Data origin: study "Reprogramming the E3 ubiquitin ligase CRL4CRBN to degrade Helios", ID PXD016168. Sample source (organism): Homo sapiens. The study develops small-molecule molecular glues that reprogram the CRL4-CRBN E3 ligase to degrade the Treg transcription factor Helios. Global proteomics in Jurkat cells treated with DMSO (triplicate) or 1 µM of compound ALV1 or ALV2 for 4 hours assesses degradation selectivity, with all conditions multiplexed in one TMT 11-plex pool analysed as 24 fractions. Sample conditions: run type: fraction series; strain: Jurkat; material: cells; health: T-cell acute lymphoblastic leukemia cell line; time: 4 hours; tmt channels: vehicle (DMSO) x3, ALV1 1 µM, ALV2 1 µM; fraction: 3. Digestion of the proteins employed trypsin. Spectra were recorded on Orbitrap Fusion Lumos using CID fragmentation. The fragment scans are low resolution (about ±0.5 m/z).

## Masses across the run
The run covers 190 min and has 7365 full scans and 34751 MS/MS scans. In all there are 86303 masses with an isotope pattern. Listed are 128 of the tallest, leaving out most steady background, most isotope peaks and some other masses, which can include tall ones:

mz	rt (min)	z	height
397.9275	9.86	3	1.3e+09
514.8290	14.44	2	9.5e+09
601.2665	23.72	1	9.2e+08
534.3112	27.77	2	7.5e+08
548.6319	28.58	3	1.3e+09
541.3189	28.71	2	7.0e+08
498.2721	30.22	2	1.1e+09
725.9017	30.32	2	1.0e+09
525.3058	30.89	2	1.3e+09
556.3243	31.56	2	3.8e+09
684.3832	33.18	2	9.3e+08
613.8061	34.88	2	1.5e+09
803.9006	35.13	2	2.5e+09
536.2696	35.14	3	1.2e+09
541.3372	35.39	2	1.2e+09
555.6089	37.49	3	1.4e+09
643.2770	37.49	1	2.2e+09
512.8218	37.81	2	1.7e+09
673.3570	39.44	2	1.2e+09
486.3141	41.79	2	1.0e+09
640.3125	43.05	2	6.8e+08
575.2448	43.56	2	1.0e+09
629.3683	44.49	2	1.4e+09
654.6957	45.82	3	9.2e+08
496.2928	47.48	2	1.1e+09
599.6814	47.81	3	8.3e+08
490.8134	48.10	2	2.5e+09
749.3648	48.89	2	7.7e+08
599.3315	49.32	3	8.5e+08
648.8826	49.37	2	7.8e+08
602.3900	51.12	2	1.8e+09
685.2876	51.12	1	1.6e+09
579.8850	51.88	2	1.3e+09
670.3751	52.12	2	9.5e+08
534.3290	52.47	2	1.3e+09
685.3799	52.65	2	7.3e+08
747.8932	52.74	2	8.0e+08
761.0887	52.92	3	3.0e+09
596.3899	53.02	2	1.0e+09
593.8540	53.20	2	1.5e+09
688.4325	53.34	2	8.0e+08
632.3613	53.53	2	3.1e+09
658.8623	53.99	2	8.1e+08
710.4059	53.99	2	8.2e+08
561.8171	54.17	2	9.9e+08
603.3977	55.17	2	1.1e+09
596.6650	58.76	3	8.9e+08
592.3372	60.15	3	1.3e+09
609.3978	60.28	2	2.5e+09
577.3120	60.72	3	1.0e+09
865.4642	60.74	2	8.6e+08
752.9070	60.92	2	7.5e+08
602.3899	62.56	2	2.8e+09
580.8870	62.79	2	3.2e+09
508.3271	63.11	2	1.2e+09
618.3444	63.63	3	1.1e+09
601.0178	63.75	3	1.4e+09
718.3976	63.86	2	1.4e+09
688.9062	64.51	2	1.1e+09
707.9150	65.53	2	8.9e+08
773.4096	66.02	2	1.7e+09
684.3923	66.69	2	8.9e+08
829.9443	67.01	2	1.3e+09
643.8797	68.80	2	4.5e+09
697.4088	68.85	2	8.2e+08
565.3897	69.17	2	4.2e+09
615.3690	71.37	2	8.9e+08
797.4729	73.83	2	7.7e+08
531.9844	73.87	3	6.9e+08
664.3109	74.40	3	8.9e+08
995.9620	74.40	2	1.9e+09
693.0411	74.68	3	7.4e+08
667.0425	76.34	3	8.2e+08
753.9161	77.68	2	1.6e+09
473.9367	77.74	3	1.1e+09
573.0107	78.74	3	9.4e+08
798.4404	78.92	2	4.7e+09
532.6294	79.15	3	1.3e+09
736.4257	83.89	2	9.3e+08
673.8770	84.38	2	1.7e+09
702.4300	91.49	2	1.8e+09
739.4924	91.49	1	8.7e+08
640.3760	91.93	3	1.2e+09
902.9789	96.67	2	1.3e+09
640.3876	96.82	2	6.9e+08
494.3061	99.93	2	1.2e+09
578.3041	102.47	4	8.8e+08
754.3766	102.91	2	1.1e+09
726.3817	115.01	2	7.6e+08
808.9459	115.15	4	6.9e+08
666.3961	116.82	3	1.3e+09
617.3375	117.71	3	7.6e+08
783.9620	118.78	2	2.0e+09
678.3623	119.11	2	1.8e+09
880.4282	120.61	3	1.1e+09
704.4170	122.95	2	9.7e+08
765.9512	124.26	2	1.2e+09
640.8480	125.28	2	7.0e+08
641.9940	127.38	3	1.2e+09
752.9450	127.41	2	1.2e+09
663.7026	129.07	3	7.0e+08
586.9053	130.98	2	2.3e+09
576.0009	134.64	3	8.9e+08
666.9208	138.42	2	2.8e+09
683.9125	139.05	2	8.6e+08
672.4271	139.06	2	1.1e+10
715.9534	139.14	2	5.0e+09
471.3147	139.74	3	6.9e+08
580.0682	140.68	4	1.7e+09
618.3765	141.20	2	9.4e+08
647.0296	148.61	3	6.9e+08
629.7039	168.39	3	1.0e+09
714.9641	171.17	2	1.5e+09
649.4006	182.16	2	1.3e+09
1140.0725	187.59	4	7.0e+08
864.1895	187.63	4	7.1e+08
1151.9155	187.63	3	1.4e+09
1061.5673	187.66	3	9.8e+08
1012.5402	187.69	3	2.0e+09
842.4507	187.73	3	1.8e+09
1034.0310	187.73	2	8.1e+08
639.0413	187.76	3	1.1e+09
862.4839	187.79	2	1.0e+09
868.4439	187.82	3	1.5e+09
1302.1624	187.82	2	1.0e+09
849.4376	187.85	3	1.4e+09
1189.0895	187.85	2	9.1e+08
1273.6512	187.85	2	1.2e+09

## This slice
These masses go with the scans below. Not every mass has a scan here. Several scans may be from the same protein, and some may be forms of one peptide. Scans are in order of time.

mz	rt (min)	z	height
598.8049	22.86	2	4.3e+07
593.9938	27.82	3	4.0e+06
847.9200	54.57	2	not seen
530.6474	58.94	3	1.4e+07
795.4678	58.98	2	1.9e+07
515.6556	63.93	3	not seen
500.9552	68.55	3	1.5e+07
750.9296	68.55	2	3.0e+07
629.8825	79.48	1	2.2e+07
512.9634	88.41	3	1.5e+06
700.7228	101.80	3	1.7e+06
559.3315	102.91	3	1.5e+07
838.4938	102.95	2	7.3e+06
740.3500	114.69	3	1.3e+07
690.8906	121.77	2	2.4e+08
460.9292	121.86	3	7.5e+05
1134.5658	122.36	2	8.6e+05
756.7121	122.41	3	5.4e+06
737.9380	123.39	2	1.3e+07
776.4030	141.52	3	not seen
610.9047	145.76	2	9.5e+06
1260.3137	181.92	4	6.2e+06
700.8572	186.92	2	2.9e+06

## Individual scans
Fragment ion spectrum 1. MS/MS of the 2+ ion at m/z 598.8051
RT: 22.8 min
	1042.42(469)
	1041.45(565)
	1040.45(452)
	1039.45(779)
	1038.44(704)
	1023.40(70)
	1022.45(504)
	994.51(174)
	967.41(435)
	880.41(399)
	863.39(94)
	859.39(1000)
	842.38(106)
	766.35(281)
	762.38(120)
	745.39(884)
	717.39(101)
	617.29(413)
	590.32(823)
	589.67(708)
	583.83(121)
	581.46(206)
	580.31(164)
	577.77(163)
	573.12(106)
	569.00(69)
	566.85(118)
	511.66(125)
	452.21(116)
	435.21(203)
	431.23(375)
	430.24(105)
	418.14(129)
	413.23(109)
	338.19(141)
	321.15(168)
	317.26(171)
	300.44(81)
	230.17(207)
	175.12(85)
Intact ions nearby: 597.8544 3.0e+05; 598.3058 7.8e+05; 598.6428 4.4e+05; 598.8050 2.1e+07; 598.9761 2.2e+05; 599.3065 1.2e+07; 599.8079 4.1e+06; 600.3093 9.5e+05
Marked peaks:
175.12: y1 +R
338.19: y2 +Y
452.21: y3 +N
580.31: y4 +Q
766.35: y5 +W
880.41: y6 +N
317.26: b1 +(tmt)-S
431.23: b2 +N
617.29: b3 +W
745.39: b4 +Q
859.39: b5 +N
1022.45: b6 +Y
321.15: y2-NH3
435.21: y3-NH3
863.39: y6-NH3
413.23: b2-H2O
842.38: b5-NH3
717.39: a4
994.51: a6
589.67: p-H2O^2
1023.40: b6 isotope
Proposed sequence: (tmt)-SNWQNYR [0.99]
From: Thyroid hormone receptor-associated protein 3 (THRAP3, Q9Y2W1)

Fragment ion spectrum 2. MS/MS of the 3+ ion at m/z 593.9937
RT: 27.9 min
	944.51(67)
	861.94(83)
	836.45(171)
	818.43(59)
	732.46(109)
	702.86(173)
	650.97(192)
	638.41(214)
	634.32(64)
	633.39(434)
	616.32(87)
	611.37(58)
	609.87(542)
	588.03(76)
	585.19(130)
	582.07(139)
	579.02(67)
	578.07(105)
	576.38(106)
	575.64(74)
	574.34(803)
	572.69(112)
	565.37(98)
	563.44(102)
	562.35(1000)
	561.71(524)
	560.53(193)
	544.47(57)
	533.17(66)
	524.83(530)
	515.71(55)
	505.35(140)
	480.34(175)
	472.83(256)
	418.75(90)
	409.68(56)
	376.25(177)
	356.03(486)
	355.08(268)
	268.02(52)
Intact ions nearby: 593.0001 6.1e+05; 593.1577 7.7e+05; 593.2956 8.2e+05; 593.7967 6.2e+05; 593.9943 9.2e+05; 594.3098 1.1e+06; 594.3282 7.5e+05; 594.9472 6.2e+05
Marked peaks:
376.25: y1 +K(tmt)
505.35: y2 +E
562.35: y3 +G
633.39: y4 +A
732.46: y5 +V
944.51: y7 +PD
472.83: y7^2
650.97: y11^2
480.34: b2 +(tmt)-LH
836.45: b6
418.75: b6^2
524.83: b8^2 +PD
574.34: b9^2 +V
609.87: b10^2 +A
638.41: b11^2 +G
702.86: b12^2 +E
544.47: y3-H2O
616.32: y4-NH3
818.43: b6-H2O
409.68: b6-H2O^2
565.37: b9-H2O^2
588.03: p-H2O^3
563.44: y3 isotope
634.32: y4 isotope
Proposed sequence: (tmt)-LHPDGSPDVAGEK(tmt) [0.99]
From: Treslin (TICRR, Q7Z2Z1)

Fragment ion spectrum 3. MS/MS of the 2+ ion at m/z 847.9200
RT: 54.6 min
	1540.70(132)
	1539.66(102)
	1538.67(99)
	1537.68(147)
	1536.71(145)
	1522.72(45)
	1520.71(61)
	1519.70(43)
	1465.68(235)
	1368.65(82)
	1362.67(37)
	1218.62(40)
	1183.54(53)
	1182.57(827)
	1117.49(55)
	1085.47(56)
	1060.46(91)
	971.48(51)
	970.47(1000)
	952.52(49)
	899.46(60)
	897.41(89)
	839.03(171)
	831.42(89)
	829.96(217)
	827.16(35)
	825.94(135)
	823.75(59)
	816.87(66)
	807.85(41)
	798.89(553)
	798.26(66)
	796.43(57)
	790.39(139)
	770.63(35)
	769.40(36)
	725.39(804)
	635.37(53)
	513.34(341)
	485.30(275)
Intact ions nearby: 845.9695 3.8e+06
Marked peaks:
635.37: y7
798.26: y8 +Y
899.46: y9 +T
970.47: y10 +A
1085.47: y11 +D
1182.57: y12 +P
1368.65: y13 +W
513.34: b2 +(tmt)-PW
725.39: b4 +PD
796.43: b5 +A
897.41: b6 +T
1060.46: b7 +Y
1117.49: b8 +G
1218.62: b9 +T
1362.67: b11 +GS
1520.71: b13 +AS
952.52: y10-H2O
485.30: a2
839.03: p-H2O^2
971.48: y10 isotope
1183.54: y12 isotope
Proposed sequence: (tmt)-PWPDATYGTGSASR [0.99]
From: Thyroid hormone receptor-associated protein 3 (THRAP3, Q9Y2W1)

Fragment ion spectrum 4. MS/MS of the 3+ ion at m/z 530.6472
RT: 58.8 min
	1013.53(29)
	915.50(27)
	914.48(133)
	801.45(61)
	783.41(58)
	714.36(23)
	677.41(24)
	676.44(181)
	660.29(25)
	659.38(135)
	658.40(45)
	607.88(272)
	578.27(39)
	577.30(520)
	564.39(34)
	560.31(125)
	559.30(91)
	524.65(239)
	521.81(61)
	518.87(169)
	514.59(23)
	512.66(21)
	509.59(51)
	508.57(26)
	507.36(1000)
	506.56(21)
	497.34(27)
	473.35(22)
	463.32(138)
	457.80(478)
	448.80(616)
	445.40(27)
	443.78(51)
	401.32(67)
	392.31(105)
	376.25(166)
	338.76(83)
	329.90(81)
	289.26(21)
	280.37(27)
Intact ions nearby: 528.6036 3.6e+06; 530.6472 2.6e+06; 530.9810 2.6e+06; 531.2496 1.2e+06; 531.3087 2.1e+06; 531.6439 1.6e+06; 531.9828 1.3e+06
Marked peaks:
376.25: y1 +K(tmt)
463.32: y2 +S
577.30: y3 +N
289.26: y3^2
676.44: y4 +V
338.76: y4^2
714.36: b4
801.45: b5 +S
401.32: b5^2
914.48: b6 +L
457.80: b6^2
1013.53: b7 +V
507.36: b7^2
564.39: b8^2 +N
607.88: b9^2 +S
559.30: y3-H2O
560.31: y3-NH3
658.40: y4-H2O
659.38: y4-NH3
783.41: b5-H2O
392.31: b5-H2O^2
448.80: b6-H2O^2
524.65: p-H2O^3
578.27: y3 isotope
660.29: y4-NH3 isotope
677.41: y4 isotope
915.50: b6 isotope
Proposed sequence: (tmt)-DLQQSLVNSK(tmt) [0.99]
From: A-kinase anchor protein 9 (AKAP9, Q99996)

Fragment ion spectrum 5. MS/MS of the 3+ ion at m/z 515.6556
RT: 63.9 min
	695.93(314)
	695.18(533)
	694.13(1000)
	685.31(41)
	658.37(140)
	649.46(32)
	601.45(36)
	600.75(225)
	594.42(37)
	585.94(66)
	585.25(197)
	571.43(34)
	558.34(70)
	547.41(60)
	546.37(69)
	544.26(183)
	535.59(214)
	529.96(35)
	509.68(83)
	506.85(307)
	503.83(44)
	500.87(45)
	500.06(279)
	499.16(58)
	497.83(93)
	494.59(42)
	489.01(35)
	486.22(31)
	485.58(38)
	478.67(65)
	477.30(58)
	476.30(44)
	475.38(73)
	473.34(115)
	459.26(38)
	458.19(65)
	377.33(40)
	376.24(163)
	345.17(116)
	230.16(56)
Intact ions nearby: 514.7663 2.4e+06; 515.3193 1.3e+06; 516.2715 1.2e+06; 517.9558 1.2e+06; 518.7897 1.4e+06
Marked peaks: no ion series assigned
Proposed sequence: no confident match

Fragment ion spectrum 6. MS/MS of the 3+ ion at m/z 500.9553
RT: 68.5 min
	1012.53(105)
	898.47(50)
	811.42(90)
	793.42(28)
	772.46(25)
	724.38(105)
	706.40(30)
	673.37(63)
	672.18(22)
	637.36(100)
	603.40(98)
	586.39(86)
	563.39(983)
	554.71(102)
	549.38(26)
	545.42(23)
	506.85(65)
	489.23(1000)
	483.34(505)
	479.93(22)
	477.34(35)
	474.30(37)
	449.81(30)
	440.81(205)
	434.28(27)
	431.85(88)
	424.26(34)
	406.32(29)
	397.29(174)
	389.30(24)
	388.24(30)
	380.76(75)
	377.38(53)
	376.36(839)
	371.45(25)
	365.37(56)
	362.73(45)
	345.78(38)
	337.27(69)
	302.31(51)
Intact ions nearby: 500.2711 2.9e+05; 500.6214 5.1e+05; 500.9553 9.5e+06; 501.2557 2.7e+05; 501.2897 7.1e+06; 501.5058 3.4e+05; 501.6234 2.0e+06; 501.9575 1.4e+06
Marked peaks:
376.36: y1 +K(tmt)
489.23: y2 +L
603.40: y3 +N
302.31: y3^2
345.78: y4^2 +S
474.30: b2 +(tmt)-MI
637.36: b3 +Y
724.38: b4 +S
362.73: b4^2
811.42: b5 +S
406.32: b5^2
898.47: b6 +S
449.81: b6^2
1012.53: b7 +N
506.85: b7^2
563.39: b8^2 +L
586.39: y3-NH3
673.37: y4-NH3
706.40: b4-H2O
793.42: b5-H2O
397.29: b5-H2O^2
440.81: b6-H2O^2
554.71: b8-H2O^2 or b8-NH3^2
377.38: y1 isotope
Proposed sequence: (tmt)-MIYSSSNLK(tmt) [0.99]
From: RNA-binding protein 27 (RBM27, Q9P2N5)

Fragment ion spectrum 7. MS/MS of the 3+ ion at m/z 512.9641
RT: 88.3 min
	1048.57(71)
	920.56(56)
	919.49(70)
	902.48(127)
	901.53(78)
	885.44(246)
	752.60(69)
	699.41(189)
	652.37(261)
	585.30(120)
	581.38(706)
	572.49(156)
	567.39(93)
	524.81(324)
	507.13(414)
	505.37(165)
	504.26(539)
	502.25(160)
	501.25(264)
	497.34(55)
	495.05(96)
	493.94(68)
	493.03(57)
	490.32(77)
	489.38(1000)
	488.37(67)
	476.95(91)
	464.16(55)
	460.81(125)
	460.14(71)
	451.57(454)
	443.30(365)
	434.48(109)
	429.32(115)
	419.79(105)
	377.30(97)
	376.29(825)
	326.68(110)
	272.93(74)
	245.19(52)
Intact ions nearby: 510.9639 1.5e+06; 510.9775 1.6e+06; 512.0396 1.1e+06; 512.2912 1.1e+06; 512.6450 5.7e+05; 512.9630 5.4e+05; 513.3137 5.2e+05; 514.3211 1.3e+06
Marked peaks:
376.29: y1 +K(tmt)
489.38: y2 +L
245.19: y2^2
652.37: y3 +Y
326.68: y3^2
419.79: y4^2 +W
476.95: y5^2 +N
585.30: b5
699.41: b6 +N
885.44: b7 +W
443.30: b7^2
1048.57: b8 +Y
524.81: b8^2
581.38: b9^2 +L
567.39: b5-H2O
434.48: b7-H2O^2
572.49: b9-H2O^2
507.13: p-H2O^3
377.30: y1 isotope
490.32: y2 isotope
Proposed sequence: RSELVNWYLK(tmt) [0.99]
From: DNA replication licensing factor MCM6 (MCM6, Q14566)

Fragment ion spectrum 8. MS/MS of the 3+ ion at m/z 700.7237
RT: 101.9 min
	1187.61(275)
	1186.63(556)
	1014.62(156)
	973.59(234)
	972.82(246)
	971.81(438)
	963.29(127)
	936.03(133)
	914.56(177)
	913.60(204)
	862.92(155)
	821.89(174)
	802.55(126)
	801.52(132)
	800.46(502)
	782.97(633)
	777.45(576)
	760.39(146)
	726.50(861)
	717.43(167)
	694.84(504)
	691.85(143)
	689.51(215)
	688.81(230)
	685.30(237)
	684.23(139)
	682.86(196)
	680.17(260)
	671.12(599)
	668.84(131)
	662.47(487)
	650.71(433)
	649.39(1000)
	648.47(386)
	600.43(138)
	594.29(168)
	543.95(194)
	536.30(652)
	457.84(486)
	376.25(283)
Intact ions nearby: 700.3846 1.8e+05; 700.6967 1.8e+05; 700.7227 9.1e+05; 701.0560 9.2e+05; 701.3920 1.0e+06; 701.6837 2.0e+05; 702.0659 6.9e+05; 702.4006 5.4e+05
Marked peaks:
376.25: y1 +K(tmt)
536.30: y2 +C(cam)
649.39: y3 +L
777.45: y4 +Q
543.95: y7^2 +GDH
650.71: y9^2 +LT
600.43: b4
913.60: b7 +AEL
1014.62: b8 +T
1186.63: b10 +GD
662.47: b11^2 +H
726.50: b12^2 +Q
782.97: b13^2 +L
862.92: b14^2 +C(cam)
760.39: y4-NH3
717.43: b12-H2O^2
594.29: y8^2 or b10^2
800.46: b6 or y12^2
694.84: p-H2O^3
Proposed sequence: (tmt)-GITVAELTGDHQLC(cam)K(tmt) [0.99]
From: U5 small nuclear ribonucleoprotein 200 kDa helicase (SNRNP200, O75643)

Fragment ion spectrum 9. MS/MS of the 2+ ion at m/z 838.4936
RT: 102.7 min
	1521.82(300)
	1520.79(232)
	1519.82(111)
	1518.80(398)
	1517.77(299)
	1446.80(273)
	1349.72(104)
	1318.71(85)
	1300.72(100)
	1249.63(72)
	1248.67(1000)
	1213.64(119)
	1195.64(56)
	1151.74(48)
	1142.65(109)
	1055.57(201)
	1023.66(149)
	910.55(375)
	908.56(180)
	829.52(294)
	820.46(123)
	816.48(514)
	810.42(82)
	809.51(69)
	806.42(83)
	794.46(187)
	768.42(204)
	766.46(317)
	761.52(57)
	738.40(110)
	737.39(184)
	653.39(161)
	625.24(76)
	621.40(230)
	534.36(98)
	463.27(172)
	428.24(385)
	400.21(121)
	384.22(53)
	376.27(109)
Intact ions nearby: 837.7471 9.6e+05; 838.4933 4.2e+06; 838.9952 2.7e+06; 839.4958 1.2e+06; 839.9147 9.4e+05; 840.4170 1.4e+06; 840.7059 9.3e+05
Marked peaks:
376.27: y1 +K(tmt)
463.27: y2 +S
534.36: y3 +A
621.40: y4 +S
768.42: y5 +F
910.55: y7 +AA
1023.66: y8 +L
1151.74: y9 +Q
1248.67: y10 +P
1349.72: y11 +T
428.24: b2 +(tmt)-PT
653.39: b4 +PQ
766.46: b5 +L
908.56: b7 +AA
1055.57: b8 +F
1142.65: b9 +S
1213.64: b10 +A
1300.72: b11 +S
820.46: b6-NH3
1195.64: b10-H2O
400.21: a2
809.51: a6
829.52: p-H2O^2
1249.63: y10 isotope
Proposed sequence: (tmt)-PTPQLAAFSASK(tmt) [0.99]
From: Inactive hydroxysteroid dehydrogenase-like protein 1 (HSDL1, Q3SXM5)

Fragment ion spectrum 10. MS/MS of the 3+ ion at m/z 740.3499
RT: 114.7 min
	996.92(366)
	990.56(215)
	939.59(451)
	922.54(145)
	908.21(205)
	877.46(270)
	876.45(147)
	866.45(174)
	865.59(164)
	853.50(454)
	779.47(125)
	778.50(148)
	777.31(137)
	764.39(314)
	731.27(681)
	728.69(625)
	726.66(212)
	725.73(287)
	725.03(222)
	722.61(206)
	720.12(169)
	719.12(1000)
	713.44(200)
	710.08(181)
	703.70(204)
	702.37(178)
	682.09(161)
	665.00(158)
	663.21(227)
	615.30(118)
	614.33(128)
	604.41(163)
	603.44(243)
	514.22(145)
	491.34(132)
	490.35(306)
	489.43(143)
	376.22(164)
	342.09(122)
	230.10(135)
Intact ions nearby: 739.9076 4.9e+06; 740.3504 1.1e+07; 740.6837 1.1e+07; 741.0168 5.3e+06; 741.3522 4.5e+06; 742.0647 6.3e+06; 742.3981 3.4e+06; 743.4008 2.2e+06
Marked peaks: no ion series assigned
Proposed sequence: no reliable match

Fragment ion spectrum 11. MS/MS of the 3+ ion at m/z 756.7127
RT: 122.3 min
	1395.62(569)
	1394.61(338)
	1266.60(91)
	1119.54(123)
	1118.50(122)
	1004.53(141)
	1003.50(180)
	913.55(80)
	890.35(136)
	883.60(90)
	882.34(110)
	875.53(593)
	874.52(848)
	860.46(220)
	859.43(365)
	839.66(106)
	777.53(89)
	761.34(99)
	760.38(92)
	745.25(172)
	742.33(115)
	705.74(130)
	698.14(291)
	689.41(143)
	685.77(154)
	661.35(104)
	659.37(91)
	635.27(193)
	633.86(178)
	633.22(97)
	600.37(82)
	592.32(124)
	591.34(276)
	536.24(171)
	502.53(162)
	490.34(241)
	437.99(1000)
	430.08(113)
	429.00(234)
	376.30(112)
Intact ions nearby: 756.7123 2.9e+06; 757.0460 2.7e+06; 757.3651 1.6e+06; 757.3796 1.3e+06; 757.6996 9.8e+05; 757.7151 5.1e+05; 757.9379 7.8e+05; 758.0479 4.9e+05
Marked peaks:
376.30: y1 +K(tmt)
490.34: y2 +N
591.34: y3 +T
777.53: y4 +W
874.52: y5 +P
437.99: y5^2
705.74: y10^2
661.35: b4
760.38: b5 +V
859.43: b6 +V
1118.50: b9 +GSD
1394.61: b11 +FE
698.14: b11^2
890.35: b14^2 +PWT
742.33: b5-H2O
502.53: b8^2 or y6^2
839.66: b13^2 or y13-NH3^2
1003.50: y6 or b8
592.32: y3 isotope
860.46: b6 isotope
875.53: y5 isotope
Proposed sequence: (tmt)-DDNSVVGSDFEPWTNK(tmt) [0.99]
From: VPS35 endosomal protein-sorting factor-like (VPS35L, Q7Z3J2)

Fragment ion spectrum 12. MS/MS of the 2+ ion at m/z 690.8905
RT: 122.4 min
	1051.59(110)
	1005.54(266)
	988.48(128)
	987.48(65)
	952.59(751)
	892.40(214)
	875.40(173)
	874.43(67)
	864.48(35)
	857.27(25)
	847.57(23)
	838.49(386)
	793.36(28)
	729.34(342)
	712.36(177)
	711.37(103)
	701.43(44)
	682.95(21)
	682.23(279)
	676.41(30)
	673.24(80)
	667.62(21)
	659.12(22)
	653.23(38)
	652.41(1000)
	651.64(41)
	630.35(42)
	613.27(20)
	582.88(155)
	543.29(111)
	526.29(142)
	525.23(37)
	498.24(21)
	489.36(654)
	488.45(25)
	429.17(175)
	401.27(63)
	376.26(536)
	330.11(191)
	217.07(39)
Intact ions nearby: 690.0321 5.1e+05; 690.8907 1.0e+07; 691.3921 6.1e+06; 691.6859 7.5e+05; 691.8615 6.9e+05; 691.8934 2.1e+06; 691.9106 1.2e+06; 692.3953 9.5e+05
Relative to scan 7, this peptide measures about 156.10 Da lighter. Recurring here: that scan's y1, y2 and y3. Shifted by that mass: scan 7's b5 to 429.17 (b4 here), b6 to 543.29 (b5 here), b7 to 729.34 (b6 here), b8 to 892.40 (b7 here).
Marked peaks:
376.26: y1 +K(tmt)
489.36: y2 +L
652.41: y3 +Y
838.49: y4 +W
952.59: y5 +N
1051.59: y6 +V
582.88: y7^2 +L
217.07: b2 +SE
330.11: b3 +L
429.17: b4 +V
543.29: b5 +N
729.34: b6 +W
892.40: b7 +Y
1005.54: b8 +L
525.23: b5-H2O
711.37: b6-H2O
712.36: b6-NH3
874.43: b7-H2O
875.40: b7-NH3
987.48: b8-H2O
988.48: b8-NH3
401.27: a4
701.43: a6
864.48: a7
526.29: y6^2 or b5-NH3
653.23: y3 isotope
Proposed sequence: SELVNWYLK(tmt) [0.99]
From: DNA replication licensing factor MCM6 (MCM6, Q14566)

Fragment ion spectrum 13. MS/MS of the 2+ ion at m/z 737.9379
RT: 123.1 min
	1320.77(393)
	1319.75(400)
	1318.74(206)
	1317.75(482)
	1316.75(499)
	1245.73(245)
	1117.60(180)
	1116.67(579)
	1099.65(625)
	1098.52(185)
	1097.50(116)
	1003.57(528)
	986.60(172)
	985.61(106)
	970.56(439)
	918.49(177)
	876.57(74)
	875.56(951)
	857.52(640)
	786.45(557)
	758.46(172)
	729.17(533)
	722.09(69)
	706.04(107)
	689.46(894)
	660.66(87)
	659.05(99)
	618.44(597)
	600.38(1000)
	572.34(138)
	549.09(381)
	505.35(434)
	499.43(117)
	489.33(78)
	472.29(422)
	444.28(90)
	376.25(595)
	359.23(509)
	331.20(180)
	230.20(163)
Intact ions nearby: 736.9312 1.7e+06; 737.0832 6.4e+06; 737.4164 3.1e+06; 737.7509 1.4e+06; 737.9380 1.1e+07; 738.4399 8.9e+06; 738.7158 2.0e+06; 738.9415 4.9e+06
Marked peaks:
376.25: y1 +K(tmt)
505.35: y2 +E
618.44: y3 +L
689.46: y4 +A
875.56: y5 +W
1003.57: y6 +Q
1116.67: y7 +L
359.23: b1 +(tmt)-E
472.29: b2 +L
600.38: b3 +Q
786.45: b4 +W
857.52: b5 +A
970.56: b6 +L
1099.65: b7 +E
985.61: y6-H2O
986.60: y6-NH3
331.20: a1
444.28: a2
572.34: a3
758.46: a4
729.17: p-H2O^2
876.57: y5 isotope
1117.60: y7 isotope
Proposed sequence: (tmt)-ELQWALEK(tmt) [0.99]
From: A-kinase anchor protein 9 (AKAP9, Q99996)

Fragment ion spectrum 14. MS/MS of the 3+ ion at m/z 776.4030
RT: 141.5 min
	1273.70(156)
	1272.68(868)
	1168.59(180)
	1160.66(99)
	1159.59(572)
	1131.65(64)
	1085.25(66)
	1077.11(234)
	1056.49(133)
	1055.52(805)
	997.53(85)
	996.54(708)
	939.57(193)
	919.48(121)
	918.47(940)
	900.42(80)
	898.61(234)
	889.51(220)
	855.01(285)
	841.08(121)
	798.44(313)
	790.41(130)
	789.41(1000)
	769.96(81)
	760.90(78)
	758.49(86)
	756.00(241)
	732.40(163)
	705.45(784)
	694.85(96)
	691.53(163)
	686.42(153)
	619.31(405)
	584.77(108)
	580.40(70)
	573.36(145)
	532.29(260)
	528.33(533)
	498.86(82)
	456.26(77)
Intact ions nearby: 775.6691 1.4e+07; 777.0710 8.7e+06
Marked peaks:
532.29: y4
619.31: y5 +S
732.40: y6 +L
789.41: y7 +G
918.47: y8 +E
1055.52: y9 +H
528.33: y9^2
1168.59: y10 +L
584.77: y10^2
694.85: y12^2 +GY
573.36: b3 +(tmt)-ETL
686.42: b4 +L
939.57: b7 +N(-nh3)GV
996.54: b8 +G
498.86: b8^2
1159.59: b9 +Y
580.40: b9^2
1272.68: b10 +L
705.45: b11^2 +H
769.96: b12^2 +E
798.44: b13^2 +G
855.01: b14^2 +L
898.61: b15^2 +S
1077.11: b18^2 +PME
900.42: y8-H2O
760.90: b12-H2O^2
889.51: b15-H2O^2
1131.65: a9
790.41: y7 isotope
919.48: y8 isotope
997.53: b8 isotope
1056.49: y9 isotope
1160.66: b9 isotope
1273.70: b10 isotope
Proposed sequence: (tmt)-ETLLN(-nh3)GVGYLHEGLSPMER [0.70]
From: U5 small nuclear ribonucleoprotein 200 kDa helicase (SNRNP200, O75643), if the peptide is right

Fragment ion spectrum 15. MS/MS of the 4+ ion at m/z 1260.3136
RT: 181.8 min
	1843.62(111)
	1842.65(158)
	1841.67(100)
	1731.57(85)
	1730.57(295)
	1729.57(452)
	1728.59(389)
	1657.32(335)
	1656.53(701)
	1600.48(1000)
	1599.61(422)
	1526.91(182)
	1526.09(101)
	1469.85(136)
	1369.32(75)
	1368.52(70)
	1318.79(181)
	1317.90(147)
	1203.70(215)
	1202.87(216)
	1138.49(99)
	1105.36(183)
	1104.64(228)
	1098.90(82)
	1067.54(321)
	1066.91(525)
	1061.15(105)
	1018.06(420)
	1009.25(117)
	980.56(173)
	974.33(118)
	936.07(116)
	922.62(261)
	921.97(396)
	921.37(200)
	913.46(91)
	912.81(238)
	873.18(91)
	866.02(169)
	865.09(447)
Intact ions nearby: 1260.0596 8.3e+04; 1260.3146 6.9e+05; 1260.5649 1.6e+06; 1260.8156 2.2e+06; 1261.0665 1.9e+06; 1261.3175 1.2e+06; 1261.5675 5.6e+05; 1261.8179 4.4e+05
Marked peaks:
1728.59: y14
865.09: y14^2
1841.67: y15 +L
921.37: y15^2
1009.25: b14^2
1138.49: b16^2 +EE
1368.52: b20^2
1526.09: b23^2 +SDL
1599.61: b24^2 +F
1202.87: b17^2 or y20^2
1317.90: b19^2 or y22^2
1729.57: y14 isotope
Proposed sequence: (tmt)-VPSISTETEEEEVK(tmt)EEETETSDLFLPDDDDEDEDEYESR [0.60]
From: RNA-binding protein 27 (RBM27, Q9P2N5), if the peptide is right

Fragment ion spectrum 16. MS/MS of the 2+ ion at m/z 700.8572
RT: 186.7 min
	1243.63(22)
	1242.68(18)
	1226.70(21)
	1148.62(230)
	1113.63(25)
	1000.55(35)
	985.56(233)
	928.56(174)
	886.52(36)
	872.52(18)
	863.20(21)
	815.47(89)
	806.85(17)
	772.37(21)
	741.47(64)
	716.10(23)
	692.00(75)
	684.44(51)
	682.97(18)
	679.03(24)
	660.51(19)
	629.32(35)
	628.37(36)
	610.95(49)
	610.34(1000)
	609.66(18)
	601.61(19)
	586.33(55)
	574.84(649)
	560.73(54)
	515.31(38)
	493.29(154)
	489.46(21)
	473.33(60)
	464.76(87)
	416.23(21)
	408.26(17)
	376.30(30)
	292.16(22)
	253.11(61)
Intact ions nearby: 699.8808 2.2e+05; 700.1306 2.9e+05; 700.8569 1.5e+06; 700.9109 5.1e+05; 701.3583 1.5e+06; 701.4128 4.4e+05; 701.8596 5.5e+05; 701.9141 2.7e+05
Marked peaks:
253.11: y2 +AY
473.33: y4 +GY
586.33: y5 +L
772.37: y6 +W
886.52: y7 +N
515.31: b3 +(tmt)-DAV
815.47: b5 +NW
928.56: b6 +L
1148.62: b8 +GY
985.56: y8 or b7
692.00: p-H2O^2
Proposed sequence: (tmt)-DAVNWLGYAY [0.98]
From: U5 small nuclear ribonucleoprotein 200 kDa helicase (SNRNP200, O75643)

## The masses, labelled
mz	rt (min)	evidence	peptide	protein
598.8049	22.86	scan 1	(tmt)-SNWQNYR	THRAP3
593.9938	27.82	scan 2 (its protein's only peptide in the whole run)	(tmt)-LHPDGSPDVAGEK(tmt)	TICRR (rests on one peptide)
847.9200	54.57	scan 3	(tmt)-PWPDATYGTGSASR	THRAP3
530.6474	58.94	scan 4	(tmt)-DLQQSLVNSK(tmt)	AKAP9
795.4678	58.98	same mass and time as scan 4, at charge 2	(tmt)-DLQQSLVNSK(tmt)	AKAP9
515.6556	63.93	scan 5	unassigned	-
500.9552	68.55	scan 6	(tmt)-MIYSSSNLK(tmt)	RBM27
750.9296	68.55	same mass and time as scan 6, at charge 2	(tmt)-MIYSSSNLK(tmt)	RBM27
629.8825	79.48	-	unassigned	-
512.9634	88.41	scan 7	RSELVNWYLK(tmt)	MCM6
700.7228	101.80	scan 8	(tmt)-GITVAELTGDHQLC(cam)K(tmt)	SNRNP200
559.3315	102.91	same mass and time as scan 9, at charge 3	(tmt)-PTPQLAAFSASK(tmt)	HSDL1
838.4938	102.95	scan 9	(tmt)-PTPQLAAFSASK(tmt)	HSDL1
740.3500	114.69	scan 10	unassigned	-
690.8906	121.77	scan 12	SELVNWYLK(tmt)	MCM6
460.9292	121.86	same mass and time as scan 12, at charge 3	SELVNWYLK(tmt)	MCM6
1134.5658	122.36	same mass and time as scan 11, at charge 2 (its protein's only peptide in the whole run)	(tmt)-DDNSVVGSDFEPWTNK(tmt)	VPS35L (rests on one peptide)
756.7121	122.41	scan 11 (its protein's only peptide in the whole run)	(tmt)-DDNSVVGSDFEPWTNK(tmt)	VPS35L (rests on one peptide)
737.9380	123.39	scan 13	(tmt)-ELQWALEK(tmt)	AKAP9
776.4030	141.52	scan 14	(tmt)-ETLLN(-nh3)GVGYLHEGLSPMER (uncertain)	SNRNP200, if the peptide is right
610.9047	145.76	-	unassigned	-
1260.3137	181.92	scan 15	(tmt)-VPSISTETEEEEVK(tmt)EEETETSDLFLPDDDDEDEDEYESR (uncertain)	RBM27, if the peptide is right
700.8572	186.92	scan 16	(tmt)-DAVNWLGYAY	SNRNP200

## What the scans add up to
- Scans 1 and 3: 2 peptides of Thyroid hormone receptor-associated protein 3 (THRAP3, Q9Y2W1). These scans cover residues 109-115 and 222-235 of its 955 residues.
- Scans 4 and 13: 2 peptides of A-kinase anchor protein 9 (AKAP9, Q99996). These scans cover residues 704-713 and 3219-3226 of its 3907 residues.
- Scans 7 and 12: 2 peptides of DNA replication licensing factor MCM6 (MCM6, Q14566). These scans cover residues 745-754 of its 821 residues.
- Scans 8 and 16: 2 peptides of U5 small nuclear ribonucleoprotein 200 kDa helicase (SNRNP200, O75643). These scans cover residues 563-577 and 915-924 of its 2136 residues. Scan 14 may belong here too.